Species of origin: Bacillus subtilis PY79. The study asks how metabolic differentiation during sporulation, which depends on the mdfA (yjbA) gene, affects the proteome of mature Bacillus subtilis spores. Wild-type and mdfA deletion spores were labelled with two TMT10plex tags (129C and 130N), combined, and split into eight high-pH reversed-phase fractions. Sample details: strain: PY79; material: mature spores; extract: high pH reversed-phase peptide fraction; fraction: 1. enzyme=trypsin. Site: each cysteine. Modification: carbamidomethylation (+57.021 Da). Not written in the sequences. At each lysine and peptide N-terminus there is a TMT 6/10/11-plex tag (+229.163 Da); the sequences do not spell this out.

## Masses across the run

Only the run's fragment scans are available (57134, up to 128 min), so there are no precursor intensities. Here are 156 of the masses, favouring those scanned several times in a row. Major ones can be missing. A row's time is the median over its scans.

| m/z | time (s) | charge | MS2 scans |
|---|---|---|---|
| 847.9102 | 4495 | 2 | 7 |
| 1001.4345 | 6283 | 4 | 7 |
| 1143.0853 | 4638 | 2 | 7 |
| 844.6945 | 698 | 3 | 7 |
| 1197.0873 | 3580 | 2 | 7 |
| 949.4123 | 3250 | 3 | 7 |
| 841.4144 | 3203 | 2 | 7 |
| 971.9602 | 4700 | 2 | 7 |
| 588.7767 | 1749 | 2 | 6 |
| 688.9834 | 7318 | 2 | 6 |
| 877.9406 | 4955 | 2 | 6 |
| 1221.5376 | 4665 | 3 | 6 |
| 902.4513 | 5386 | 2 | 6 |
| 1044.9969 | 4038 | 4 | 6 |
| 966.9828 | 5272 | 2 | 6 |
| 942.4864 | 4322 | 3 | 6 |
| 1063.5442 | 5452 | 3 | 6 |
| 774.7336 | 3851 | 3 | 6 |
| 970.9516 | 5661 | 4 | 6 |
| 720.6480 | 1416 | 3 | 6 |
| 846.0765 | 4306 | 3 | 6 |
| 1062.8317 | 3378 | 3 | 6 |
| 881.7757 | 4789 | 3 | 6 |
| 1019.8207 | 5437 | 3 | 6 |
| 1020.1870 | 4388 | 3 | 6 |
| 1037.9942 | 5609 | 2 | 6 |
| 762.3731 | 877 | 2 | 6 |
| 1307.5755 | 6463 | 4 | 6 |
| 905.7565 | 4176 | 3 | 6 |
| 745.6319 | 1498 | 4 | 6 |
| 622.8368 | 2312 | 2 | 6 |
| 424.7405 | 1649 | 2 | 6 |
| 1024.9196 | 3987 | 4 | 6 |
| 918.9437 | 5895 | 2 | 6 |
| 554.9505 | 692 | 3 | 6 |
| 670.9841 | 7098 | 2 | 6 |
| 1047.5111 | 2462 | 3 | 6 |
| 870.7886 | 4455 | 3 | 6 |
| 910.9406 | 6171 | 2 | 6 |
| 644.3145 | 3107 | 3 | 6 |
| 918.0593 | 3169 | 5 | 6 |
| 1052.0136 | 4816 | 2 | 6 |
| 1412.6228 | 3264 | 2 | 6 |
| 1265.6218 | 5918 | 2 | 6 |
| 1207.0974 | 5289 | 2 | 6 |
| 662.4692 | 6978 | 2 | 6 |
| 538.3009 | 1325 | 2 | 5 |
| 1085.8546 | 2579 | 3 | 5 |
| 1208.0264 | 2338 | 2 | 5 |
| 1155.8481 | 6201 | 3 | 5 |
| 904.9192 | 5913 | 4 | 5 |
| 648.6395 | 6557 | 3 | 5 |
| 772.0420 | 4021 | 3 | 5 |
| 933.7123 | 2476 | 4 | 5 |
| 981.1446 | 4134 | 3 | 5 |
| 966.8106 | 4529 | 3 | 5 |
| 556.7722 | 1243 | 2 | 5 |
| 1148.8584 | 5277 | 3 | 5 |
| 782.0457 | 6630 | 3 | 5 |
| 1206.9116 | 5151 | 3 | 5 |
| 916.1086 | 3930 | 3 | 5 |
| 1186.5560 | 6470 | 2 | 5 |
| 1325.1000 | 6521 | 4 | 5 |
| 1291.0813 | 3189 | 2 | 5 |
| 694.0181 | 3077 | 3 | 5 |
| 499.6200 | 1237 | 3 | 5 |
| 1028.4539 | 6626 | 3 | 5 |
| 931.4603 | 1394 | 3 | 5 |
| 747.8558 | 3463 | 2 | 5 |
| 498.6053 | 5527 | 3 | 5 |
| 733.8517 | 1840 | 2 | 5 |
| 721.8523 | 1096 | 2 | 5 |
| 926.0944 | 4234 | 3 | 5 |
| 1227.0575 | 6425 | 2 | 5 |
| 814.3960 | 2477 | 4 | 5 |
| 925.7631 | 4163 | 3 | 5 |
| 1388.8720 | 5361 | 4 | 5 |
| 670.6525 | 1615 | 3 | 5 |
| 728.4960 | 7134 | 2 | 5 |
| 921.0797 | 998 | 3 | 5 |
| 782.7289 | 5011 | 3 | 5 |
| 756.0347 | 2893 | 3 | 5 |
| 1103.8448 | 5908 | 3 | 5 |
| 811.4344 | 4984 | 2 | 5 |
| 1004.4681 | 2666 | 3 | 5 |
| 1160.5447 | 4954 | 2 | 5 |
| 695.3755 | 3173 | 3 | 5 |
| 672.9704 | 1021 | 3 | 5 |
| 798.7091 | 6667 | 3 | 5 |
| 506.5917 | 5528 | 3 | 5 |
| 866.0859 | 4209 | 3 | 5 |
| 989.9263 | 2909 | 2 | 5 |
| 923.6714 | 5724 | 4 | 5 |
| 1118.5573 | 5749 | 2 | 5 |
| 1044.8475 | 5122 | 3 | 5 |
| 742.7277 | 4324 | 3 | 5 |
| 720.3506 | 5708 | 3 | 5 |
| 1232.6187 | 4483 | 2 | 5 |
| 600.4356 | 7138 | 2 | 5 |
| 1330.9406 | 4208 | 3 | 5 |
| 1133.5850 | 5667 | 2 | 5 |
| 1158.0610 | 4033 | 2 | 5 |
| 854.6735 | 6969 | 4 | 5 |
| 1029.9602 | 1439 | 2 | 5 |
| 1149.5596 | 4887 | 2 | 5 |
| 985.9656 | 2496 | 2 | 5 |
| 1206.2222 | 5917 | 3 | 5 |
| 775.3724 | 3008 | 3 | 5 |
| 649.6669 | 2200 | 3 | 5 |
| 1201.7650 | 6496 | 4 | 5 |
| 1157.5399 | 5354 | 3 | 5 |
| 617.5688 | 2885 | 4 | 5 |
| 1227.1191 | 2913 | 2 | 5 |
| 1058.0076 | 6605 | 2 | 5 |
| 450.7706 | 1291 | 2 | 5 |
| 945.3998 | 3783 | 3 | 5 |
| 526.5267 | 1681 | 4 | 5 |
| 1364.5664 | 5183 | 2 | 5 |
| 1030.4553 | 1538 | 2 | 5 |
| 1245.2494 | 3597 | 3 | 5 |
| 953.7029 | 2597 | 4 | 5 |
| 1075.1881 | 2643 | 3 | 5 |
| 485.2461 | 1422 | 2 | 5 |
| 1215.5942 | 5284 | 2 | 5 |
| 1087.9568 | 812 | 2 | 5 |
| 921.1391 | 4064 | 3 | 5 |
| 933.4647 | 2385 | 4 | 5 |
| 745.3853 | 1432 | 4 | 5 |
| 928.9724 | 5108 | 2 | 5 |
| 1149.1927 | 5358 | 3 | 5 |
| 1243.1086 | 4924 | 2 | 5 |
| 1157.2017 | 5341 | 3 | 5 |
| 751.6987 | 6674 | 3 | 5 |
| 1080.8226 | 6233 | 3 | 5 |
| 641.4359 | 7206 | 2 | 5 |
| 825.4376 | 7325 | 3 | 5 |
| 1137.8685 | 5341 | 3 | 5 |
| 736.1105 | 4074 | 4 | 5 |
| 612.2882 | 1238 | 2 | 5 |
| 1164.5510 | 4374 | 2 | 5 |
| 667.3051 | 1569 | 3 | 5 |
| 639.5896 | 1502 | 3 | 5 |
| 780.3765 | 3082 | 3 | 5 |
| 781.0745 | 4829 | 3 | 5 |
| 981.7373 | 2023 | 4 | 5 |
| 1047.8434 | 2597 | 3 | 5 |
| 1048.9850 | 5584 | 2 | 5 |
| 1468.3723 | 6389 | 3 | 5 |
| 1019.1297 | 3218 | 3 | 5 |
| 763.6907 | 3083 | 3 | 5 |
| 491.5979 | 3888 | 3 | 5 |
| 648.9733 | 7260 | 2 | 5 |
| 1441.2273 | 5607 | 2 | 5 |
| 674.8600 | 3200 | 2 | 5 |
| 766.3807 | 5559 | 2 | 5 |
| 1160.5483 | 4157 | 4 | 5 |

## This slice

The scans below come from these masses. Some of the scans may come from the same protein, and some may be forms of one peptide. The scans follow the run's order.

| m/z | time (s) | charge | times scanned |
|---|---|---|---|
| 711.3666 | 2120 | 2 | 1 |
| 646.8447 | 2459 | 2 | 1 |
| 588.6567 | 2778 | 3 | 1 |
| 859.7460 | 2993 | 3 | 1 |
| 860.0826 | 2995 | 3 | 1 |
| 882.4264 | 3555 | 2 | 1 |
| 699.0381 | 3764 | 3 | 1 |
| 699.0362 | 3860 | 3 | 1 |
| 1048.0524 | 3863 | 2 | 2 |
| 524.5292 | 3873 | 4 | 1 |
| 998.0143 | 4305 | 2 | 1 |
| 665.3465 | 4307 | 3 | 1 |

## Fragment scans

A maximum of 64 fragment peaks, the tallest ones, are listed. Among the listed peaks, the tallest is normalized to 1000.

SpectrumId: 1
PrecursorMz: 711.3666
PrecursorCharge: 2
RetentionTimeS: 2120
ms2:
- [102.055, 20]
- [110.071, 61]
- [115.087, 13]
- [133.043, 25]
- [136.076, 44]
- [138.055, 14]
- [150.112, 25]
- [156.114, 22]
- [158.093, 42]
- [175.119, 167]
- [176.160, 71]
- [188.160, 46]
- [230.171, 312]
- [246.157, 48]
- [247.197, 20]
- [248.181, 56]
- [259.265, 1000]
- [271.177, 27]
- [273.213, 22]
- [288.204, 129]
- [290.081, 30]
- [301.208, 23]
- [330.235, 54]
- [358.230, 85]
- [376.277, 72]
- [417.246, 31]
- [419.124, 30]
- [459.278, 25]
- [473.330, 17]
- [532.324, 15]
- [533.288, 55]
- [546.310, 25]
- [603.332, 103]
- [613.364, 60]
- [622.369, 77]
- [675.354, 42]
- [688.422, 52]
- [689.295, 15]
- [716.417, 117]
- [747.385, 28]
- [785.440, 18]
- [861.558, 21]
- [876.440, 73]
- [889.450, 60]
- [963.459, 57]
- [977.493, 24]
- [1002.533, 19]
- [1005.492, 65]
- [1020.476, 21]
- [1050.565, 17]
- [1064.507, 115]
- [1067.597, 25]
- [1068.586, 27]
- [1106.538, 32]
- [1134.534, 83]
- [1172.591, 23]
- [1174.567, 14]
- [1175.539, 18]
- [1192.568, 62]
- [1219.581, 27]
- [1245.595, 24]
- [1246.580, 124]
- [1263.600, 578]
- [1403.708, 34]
Leading candidate: QTSGICEELR
Est. probability: 99%
Runners-up: none found
Annotated peaks:
175.119 y1
288.204 y2
417.246 y3
963.459 y8
1064.507 y9
358.230 b1
459.278 b2
546.310 b3
603.332 b4
716.417 b5
876.440 b6
1005.492 b7
1134.534 b8
158.093 y1-NH3
271.177 y2-NH3
689.295 y5-NH3
330.235 a1
688.422 a5
977.493 a7
1106.538 a8
419.124 int CEE
102.055 Imm-E
133.043 Imm-C(cam)
230.171 cleaved tag

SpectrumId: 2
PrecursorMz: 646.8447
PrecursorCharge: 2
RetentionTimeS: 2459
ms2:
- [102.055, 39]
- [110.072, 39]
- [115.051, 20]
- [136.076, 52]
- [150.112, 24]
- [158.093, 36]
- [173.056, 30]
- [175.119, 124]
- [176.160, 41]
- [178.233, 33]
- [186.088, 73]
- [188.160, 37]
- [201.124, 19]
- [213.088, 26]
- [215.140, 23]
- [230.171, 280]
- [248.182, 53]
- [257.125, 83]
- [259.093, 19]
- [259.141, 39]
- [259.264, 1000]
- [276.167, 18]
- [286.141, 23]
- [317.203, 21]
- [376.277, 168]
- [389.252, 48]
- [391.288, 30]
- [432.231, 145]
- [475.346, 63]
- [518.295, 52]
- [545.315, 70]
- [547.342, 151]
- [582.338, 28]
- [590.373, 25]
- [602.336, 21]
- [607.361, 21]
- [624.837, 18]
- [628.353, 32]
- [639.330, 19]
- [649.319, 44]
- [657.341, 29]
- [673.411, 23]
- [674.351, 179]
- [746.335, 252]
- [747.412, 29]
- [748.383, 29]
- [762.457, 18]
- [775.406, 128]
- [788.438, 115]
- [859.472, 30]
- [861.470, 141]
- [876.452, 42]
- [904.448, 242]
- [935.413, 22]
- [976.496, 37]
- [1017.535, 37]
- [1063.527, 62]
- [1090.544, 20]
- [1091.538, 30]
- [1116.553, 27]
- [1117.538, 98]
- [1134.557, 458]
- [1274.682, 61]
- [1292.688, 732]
Leading candidate: SDITEEITR
Est. probability: 99%
Runners-up: none found
Annotated peaks:
175.119 y1
276.167 y2
389.252 y3
518.295 y4
748.383 y6
861.470 y7
976.496 y8
317.203 b1
432.231 b2
545.315 b3
775.406 b5
904.448 b6
1017.535 b7
158.093 y1-NH3
259.141 y2-NH3
628.353 b4-H2O
747.412 a5
876.452 a6
1292.688 precursor
102.055 Imm-E
230.171 cleaved tag

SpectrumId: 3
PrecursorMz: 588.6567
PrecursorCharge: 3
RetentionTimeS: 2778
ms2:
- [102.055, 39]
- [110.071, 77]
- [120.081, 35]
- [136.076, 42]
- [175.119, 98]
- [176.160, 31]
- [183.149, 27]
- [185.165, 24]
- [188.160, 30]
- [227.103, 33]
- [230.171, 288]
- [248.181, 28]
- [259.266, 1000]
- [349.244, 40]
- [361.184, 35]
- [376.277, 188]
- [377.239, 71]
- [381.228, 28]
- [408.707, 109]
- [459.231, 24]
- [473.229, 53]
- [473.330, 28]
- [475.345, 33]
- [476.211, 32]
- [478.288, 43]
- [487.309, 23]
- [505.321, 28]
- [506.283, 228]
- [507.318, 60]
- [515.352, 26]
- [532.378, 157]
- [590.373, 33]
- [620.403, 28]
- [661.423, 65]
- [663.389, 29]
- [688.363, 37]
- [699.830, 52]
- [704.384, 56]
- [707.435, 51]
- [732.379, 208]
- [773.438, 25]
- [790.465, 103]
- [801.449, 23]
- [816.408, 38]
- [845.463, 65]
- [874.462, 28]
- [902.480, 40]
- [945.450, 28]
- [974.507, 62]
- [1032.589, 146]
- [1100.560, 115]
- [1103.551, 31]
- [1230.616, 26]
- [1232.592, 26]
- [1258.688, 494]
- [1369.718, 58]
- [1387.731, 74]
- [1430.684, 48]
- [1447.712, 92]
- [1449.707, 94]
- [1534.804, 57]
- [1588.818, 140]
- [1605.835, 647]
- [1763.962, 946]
Leading candidate: FEPELEEEKR
Est. probability: 99%
Runners-up: none found
Annotated peaks:
175.119 y1
532.378 y2
661.423 y3
790.465 y4
1032.589 y6
1258.688 y8
1387.731 y9
377.239 b1
506.283 b2
732.379 b4
845.463 b5
974.507 b6
1103.551 b7
1232.592 b8
515.352 y2-NH3
773.438 y4-NH3
902.480 y5-NH3
1369.718 y9-H2O
349.244 a1
478.288 a2
704.384 a4
1763.962 precursor
102.055 Imm-E
120.081 Imm-F
230.171 cleaved tag
Probably mixed in: REEGDEISLMK (3+, m/z 588.99): y1 376.277, y2 507.318, y3 620.403, y4 707.435, b5 816.408, b6 945.450

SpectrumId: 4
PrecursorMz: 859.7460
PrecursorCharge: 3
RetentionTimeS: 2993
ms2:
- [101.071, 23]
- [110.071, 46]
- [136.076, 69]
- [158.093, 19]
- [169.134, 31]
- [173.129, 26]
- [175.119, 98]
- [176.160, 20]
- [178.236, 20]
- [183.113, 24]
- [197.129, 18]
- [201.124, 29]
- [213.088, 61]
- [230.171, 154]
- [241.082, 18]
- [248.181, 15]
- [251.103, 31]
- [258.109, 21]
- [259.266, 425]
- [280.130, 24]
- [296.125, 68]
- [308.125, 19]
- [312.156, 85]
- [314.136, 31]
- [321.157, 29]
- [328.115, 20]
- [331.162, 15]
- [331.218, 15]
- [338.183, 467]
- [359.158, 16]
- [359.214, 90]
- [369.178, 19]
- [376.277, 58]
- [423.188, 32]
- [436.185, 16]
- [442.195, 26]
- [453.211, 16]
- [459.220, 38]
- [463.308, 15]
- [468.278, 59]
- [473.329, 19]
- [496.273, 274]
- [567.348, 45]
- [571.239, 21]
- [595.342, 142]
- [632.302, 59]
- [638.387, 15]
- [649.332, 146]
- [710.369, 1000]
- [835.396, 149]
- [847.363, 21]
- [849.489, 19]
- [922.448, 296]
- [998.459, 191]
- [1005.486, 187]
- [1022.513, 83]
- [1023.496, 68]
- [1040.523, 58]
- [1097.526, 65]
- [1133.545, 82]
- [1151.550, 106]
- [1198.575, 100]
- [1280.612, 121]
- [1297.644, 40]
Leading candidate: EHVDPDTQEVTVYGEPVDYR
Est. probability: 99%
Runners-up: none found
Annotated peaks:
175.119 y1
338.183 y2
453.211 y3
649.332 y5
835.396 y7
998.459 y8
1097.526 y9
1198.575 y10
1297.644 y11
359.214 b1
496.273 b2
595.342 b3
710.369 b4
922.448 b6
1023.496 b7
1151.550 b8
158.093 y1-NH3
321.157 y2-NH3
436.185 y3-NH3
632.302 y5-NH3
1005.486 b7-H2O
1133.545 b8-H2O
331.218 a1
468.278 a2
567.348 a3
169.134 int PV-CO
173.129 int VT-CO
183.113 int VT-H2O
197.129 int PV
201.124 int VT
213.088 int DP
258.109 int QE
296.125 int PDT-H2O
312.156 int VDP
314.136 int PDT
328.115 int DPD
359.158 int TQE
442.195 int PDTQ
571.239 int PDTQE
101.071 Imm-Q
110.071 Imm-H
136.076 Imm-Y
230.171 cleaved tag

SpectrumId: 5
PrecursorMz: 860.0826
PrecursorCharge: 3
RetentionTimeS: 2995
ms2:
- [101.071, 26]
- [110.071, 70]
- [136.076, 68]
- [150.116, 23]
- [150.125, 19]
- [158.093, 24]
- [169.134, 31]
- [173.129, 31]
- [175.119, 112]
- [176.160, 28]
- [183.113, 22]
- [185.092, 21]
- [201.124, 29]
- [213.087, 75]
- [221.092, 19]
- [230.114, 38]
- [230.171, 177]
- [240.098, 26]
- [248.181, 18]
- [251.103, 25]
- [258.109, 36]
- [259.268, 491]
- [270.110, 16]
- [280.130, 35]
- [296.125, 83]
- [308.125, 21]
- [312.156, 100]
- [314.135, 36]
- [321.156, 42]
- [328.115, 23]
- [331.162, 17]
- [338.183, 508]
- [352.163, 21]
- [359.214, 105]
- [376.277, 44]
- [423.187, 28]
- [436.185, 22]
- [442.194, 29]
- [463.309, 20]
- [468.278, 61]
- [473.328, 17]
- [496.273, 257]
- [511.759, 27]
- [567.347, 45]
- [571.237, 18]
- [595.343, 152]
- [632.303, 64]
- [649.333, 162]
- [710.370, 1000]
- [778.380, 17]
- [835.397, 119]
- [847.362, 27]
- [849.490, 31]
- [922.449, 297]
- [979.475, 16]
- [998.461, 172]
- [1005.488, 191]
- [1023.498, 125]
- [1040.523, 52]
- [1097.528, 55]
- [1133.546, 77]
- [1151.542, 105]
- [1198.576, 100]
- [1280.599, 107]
Leading candidate: EHVDPDTQEVTVYGEPVDYR isolated at M+1
Est. probability: 99%
Runners-up: none found
Annotated peaks:
175.119 y1
338.183 y2
649.333 y5
778.380 y6
835.397 y7
998.461 y8
1097.528 y9
1198.576 y10
359.214 b1
496.273 b2
595.343 b3
710.370 b4
922.449 b6
1023.498 b7
1280.599 b9
158.093 y1-NH3
321.156 y2-NH3
436.185 y3-NH3
632.303 y5-NH3
1005.488 b7-H2O
1133.546 b8-H2O
468.278 a2
567.347 a3
173.129 int VT-CO
183.113 int VT-H2O
185.092 int DP-CO
201.124 int VT
213.087 int DP
221.092 int YG
230.114 int TQ
240.098 int QE-H2O
258.109 int QE
296.125 int PDT-H2O
312.156 int VDP
314.135 int PDT
328.115 int DPD
352.163 int HVD
442.194 int PDTQ
571.237 int PDTQE
101.071 Imm-Q
110.071 Imm-H
136.076 Imm-Y
230.171 cleaved tag

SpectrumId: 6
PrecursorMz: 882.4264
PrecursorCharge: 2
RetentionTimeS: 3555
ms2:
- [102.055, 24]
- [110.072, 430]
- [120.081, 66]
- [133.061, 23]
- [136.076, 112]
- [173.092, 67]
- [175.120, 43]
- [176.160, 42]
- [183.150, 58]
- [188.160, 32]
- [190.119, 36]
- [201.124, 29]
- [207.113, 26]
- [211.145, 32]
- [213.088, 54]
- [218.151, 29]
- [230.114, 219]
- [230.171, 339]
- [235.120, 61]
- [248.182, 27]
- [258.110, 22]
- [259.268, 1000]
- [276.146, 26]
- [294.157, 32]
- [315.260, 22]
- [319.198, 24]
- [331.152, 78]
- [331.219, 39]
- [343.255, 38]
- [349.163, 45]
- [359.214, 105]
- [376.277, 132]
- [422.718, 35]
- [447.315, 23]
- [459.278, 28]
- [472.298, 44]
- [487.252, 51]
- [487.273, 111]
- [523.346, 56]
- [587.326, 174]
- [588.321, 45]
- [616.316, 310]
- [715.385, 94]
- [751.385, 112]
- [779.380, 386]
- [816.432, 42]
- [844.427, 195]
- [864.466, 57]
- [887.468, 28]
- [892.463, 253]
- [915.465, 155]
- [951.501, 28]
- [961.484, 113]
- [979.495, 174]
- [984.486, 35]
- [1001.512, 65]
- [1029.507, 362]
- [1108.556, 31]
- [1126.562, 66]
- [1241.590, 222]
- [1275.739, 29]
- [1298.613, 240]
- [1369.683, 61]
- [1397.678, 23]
Leading candidate: EQEYLSFDGVHPN
Est. probability: 99%
Runners-up: none found
Annotated peaks:
133.061 y1
230.114 y2
359.214 b1
487.273 b2
616.316 b3
779.380 b4
892.463 b5
979.495 b6
1126.562 b7
1241.590 b8
1298.613 b9
1397.678 b10
213.088 y2-NH3
349.163 y3-H2O
961.484 b6-H2O
1108.556 b7-H2O
331.219 a1
459.278 a2
588.321 a3
751.385 a4
864.466 a5
951.501 a6
1369.683 a10
201.124 int LS
235.120 int HP
258.110 int QE
294.157 int GVH
102.055 Imm-E
110.072 Imm-H
120.081 Imm-F
136.076 Imm-Y
230.171 cleaved tag

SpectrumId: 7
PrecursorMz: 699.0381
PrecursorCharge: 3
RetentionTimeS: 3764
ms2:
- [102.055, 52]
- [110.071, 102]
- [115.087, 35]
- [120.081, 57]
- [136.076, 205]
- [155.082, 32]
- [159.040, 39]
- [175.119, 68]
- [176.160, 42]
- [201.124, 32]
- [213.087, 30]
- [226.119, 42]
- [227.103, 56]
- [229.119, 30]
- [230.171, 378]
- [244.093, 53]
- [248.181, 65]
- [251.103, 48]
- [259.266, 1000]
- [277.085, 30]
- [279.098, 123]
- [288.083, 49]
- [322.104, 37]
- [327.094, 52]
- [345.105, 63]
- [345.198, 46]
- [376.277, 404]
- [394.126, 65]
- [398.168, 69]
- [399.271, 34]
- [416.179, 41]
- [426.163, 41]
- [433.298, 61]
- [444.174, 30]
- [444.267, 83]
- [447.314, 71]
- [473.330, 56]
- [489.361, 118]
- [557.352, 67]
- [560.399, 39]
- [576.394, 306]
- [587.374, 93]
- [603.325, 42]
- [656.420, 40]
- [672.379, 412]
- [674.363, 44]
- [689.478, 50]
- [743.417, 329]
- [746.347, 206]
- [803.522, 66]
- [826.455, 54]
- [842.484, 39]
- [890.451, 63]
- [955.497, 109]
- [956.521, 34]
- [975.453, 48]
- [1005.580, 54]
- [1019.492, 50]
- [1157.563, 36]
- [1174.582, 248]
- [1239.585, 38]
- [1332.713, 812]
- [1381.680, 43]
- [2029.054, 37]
Leading candidate: DVLDAM[Oxidation]EADSNISLK
Est. probability: 99%
Runners-up: none found
Annotated peaks:
376.277 y1
489.361 y2
576.394 y3
689.478 y4
803.522 y5
1005.580 y7
345.198 b1
444.267 b2
557.352 b3
672.379 b4
743.417 b5
890.451 b6
1019.492 b7
826.455 b6-CH4SO
955.497 b7-CH4SO
102.055 Imm-E
230.171 cleaved tag

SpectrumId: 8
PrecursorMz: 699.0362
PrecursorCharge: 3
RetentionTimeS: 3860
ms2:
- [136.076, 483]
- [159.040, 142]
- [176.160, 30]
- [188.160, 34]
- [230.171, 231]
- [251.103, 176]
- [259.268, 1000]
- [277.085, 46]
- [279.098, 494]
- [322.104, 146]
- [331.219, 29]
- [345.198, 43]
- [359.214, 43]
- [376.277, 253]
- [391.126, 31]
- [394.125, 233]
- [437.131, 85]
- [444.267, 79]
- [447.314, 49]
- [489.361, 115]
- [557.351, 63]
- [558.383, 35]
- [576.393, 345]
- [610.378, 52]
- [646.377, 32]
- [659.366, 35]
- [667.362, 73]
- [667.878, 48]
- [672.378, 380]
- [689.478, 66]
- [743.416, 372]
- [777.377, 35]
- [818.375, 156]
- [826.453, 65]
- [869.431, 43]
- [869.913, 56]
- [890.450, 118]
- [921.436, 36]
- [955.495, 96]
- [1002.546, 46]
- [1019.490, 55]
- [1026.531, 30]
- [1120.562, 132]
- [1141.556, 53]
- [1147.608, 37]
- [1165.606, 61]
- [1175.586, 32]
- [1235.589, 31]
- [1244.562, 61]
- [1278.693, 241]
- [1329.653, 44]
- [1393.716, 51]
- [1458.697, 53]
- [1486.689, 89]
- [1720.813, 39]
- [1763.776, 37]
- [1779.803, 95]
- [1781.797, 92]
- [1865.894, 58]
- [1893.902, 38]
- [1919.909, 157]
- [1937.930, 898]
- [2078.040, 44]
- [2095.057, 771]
The same precursor as scan 7, but 2 min later. Shared peaks include that scan's b4, b5, b6, b7, y1, y2, y3 and y4.
Leading candidate: DVLDAM[Oxidation]EADSNISLK
Est. probability: 99%
Runners-up: none found
Annotated peaks:
376.277 y1
489.361 y2
576.393 y3
689.478 y4
345.198 b1
444.267 b2
557.351 b3
672.378 b4
743.416 b5
890.450 b6
1019.490 b7
558.383 y3-H2O
826.453 b6-CH4SO
955.495 b7-CH4SO
1026.531 b8-CH4SO
1141.556 b9-CH4SO
230.171 cleaved tag

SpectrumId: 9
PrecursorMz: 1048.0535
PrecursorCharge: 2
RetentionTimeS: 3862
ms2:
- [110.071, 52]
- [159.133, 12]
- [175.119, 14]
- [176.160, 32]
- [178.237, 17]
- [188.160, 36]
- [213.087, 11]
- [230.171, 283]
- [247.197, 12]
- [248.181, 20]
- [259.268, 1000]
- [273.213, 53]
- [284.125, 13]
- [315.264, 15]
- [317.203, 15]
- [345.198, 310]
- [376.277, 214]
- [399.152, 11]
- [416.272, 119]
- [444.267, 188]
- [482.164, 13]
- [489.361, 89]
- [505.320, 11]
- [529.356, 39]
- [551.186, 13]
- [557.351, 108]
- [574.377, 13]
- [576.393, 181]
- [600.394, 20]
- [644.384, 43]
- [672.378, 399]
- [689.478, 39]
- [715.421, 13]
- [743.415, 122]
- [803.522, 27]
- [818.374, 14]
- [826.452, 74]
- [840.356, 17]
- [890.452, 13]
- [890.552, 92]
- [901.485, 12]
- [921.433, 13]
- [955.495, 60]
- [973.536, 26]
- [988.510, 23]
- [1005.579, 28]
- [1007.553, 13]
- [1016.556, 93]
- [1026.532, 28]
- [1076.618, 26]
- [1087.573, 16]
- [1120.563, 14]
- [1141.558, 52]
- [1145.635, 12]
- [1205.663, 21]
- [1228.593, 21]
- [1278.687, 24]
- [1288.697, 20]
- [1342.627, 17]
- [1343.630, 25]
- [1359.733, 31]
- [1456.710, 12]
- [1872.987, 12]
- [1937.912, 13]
The same neutral mass as scan 7, at another charge, but 2 min later. Recurring here: that scan's b5, b6, y1, y2, y3, y4, y5 and y7.
Leading candidate: DVLDAM[Oxidation]EADSNISLK
Est. probability: 99%
Runners-up: none found
Annotated peaks:
376.277 y1
489.361 y2
576.393 y3
689.478 y4
803.522 y5
890.552 y6
1005.579 y7
1076.618 y8
1205.663 y9
345.198 b1
444.267 b2
557.351 b3
672.378 b4
743.415 b5
890.452 b6
1288.697 y10-CH4SO
1359.733 y11-CH4SO
826.452 b6-CH4SO
955.495 b7-CH4SO
1026.532 b8-CH4SO
1141.558 b9-CH4SO
1228.593 b10-CH4SO
1342.627 b11-CH4SO
317.203 a1
416.272 a2
529.356 a3
644.384 a4
715.421 a5
230.171 cleaved tag
1343.630 b11-CH4SO iso1

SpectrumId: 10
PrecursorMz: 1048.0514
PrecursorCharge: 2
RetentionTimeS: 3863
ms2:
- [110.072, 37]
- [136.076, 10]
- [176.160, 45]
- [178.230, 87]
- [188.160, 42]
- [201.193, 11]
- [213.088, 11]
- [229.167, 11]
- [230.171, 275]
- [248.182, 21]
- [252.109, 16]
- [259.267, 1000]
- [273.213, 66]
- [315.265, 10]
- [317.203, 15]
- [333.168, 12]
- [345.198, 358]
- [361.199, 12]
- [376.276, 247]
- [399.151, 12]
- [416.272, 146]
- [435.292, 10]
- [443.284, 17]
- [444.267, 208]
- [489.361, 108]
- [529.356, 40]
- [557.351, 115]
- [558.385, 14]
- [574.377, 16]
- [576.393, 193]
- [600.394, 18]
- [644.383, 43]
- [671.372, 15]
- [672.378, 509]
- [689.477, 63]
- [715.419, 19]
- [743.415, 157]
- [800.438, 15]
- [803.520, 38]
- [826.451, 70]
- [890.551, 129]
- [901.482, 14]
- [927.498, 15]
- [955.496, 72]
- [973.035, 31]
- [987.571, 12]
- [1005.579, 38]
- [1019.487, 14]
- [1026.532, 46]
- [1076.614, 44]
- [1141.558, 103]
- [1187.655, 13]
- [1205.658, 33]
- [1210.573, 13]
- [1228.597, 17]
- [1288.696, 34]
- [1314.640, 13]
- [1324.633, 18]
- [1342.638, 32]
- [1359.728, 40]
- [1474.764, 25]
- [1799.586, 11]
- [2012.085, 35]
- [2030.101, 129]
Same neutral mass as scan 8, in a different charge state and at about the same time. Recurring here: scan 8's b3, b4, b5, b7, y1, y2, y3 and y4.
Leading candidate: DVLDAM[Oxidation]EADSNISLK
Est. probability: 99%
Runners-up: none found
Annotated peaks:
376.276 y1
489.361 y2
576.393 y3
689.477 y4
803.520 y5
890.551 y6
1005.579 y7
1076.614 y8
1205.658 y9
345.198 b1
444.267 b2
557.351 b3
672.378 b4
743.415 b5
1019.487 b7
558.385 y3-H2O
987.571 y7-H2O
1187.655 y9-H2O
1288.696 y10-CH4SO
1359.728 y11-CH4SO
1474.764 y12-CH4SO
826.451 b6-CH4SO
955.496 b7-CH4SO
1026.532 b8-CH4SO
1141.558 b9-CH4SO
1228.597 b10-CH4SO
1342.638 b11-CH4SO
317.203 a1
416.272 a2
529.356 a3
644.383 a4
715.419 a5
230.171 cleaved tag

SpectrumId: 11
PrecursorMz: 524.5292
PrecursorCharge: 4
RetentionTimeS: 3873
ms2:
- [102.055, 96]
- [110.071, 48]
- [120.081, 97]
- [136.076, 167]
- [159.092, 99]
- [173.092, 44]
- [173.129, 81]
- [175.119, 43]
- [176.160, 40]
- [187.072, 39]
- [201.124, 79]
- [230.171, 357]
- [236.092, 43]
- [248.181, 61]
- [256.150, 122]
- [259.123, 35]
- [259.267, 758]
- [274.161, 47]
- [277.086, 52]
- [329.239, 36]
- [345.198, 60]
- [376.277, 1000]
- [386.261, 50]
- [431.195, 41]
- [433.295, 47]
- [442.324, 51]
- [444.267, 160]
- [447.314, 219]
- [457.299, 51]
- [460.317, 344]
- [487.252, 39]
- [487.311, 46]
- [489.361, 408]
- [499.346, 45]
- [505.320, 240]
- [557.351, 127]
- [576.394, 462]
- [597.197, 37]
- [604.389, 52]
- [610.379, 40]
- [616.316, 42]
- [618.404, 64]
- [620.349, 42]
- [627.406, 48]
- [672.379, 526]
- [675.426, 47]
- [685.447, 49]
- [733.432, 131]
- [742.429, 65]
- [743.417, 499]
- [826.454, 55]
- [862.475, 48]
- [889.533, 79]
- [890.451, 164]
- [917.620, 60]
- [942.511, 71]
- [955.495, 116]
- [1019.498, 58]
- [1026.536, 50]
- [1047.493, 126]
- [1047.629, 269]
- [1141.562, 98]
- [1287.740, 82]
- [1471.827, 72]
The same neutral mass as scan 10, in a different charge state and at about the same time. Shared peaks include that scan's b2, b3, b4, b5, b7, y1, y2 and y3.
Leading candidate: DVLDAM[Oxidation]EADSNISLK
Est. probability: 99%
Runners-up: none found
Annotated peaks:
376.277 y1
489.361 y2
576.394 y3
345.198 b1
444.267 b2
557.351 b3
672.379 b4
743.417 b5
890.451 b6
1019.498 b7
826.454 b6-CH4SO
955.495 b7-CH4SO
1026.536 b8-CH4SO
1141.562 b9-CH4SO
102.055 Imm-E
230.171 cleaved tag

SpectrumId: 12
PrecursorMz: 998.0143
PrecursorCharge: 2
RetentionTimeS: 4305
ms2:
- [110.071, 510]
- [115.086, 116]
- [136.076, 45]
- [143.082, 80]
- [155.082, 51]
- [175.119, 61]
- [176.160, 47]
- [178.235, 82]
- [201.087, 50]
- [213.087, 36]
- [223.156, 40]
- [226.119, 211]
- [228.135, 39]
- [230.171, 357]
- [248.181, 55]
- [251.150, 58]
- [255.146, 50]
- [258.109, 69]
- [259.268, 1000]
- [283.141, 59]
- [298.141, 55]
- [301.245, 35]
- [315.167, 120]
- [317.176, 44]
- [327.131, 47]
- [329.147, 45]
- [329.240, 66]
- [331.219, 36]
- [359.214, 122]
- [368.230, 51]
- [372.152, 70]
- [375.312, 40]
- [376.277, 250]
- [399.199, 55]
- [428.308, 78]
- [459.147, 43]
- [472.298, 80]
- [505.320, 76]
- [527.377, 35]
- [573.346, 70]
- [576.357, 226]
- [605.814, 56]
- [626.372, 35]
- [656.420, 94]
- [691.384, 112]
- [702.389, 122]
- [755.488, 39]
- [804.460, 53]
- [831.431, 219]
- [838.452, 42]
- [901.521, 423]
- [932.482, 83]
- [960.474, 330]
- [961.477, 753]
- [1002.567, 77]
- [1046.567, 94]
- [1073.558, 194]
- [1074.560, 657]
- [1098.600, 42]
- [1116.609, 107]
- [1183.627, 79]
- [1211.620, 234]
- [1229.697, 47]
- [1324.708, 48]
Leading candidate: ELTEEELHLLNEPQA isolated at M+1
Est. probability: 85%
Runners-up: ELTEEELHLLN[Deamidated]EPQA, probability 15%
Either deamidation, or the instrument picked a heavier isotope.
Annotated peaks (top candidate):
315.167 y3
359.214 b1
472.298 b2
573.346 b3
702.389 b4
831.431 b5
960.474 b6
1073.558 b7
605.814 b8²⁺
201.087 y2-NH3
298.141 y3-NH3
331.219 a1
932.482 a6
110.071 Imm-H
230.171 cleaved tag
961.477 b6 iso1
1074.560 b7 iso1

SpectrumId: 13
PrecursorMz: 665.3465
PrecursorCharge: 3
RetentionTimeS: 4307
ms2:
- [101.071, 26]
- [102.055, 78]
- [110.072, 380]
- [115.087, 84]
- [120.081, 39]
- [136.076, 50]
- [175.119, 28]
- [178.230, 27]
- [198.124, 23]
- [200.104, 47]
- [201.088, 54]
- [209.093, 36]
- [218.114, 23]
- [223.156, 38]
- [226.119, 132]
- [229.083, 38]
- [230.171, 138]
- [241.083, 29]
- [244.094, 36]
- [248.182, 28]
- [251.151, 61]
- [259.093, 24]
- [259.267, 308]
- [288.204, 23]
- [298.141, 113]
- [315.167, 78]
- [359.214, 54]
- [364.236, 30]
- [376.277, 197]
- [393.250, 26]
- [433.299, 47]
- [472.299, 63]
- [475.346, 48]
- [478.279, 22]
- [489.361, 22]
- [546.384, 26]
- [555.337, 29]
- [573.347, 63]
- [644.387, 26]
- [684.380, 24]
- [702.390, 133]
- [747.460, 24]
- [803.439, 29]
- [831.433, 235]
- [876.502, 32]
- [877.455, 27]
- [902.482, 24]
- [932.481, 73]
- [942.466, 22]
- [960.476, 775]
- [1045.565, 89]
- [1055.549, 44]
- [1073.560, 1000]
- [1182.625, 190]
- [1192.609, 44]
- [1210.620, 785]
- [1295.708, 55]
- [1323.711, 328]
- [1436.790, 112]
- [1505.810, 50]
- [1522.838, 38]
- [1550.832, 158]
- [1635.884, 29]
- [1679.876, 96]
Leading candidate: ELTEEELHLLNEPQA
Est. probability: 99%
Runners-up: none found
Annotated peaks:
218.114 y2
315.167 y3
359.214 b1
472.299 b2
573.347 b3
702.390 b4
831.433 b5
960.476 b6
1073.560 b7
1210.620 b8
1323.711 b9
1436.790 b10
1550.832 b11
1679.876 b12
200.104 y2-H2O
201.088 y2-NH3
298.141 y3-NH3
555.337 b3-H2O
684.380 b4-H2O
942.466 b6-H2O
1055.549 b7-H2O
1192.609 b8-H2O
803.439 a5
932.481 a6
1045.565 a7
1182.625 a8
1295.708 a9
1522.838 a11
198.124 int PQ-CO
223.156 int LH-CO
226.119 int PQ
241.083 int EE-H2O
244.094 int NE
251.151 int LH
259.093 int EE
364.236 int LHL
478.279 int HLLN
101.071 Imm-Q
102.055 Imm-E
110.072 Imm-H
230.171 cleaved tag

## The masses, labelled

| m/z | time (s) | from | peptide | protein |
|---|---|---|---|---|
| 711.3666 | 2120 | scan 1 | QTSGICEELR | glpK |
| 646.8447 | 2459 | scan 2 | SDITEEITR | yloC |
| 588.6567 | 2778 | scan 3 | FEPELEEEKR | glpK |
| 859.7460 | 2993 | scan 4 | EHVDPDTQEVTVYGEPVDYR | ytzG |
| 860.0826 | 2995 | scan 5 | EHVDPDTQEVTVYGEPVDYR isolated at M+1 | ytzG |
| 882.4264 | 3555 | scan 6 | EQEYLSFDGVHPN | lipC |
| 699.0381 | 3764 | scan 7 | DVLDAM[Oxidation]EADSNISLK | glpK |
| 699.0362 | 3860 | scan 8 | DVLDAM[Oxidation]EADSNISLK | glpK |
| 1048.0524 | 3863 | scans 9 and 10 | DVLDAM[Oxidation]EADSNISLK | glpK |
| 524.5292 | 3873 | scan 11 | DVLDAM[Oxidation]EADSNISLK | glpK |
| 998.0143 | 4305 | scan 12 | ELTEEELHLLNEPQA isolated at M+1 | ytzG |
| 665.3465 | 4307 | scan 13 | ELTEEELHLLNEPQA | ytzG |

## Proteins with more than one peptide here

- Scans 1, 3, 7, 8, 9, 10 and 11: 3 peptides of Glycerol kinase (glpK, P18157). These scans cover residues 106-115, 389-403 and 469-478 of its 496 residues.
- Scans 4, 5, 12 and 13: 2 peptides of Uncharacterized RNA pseudouridine synthase YtzG (ytzG, O32068). These scans cover residues 39-58 and 225-239 of its 239 residues.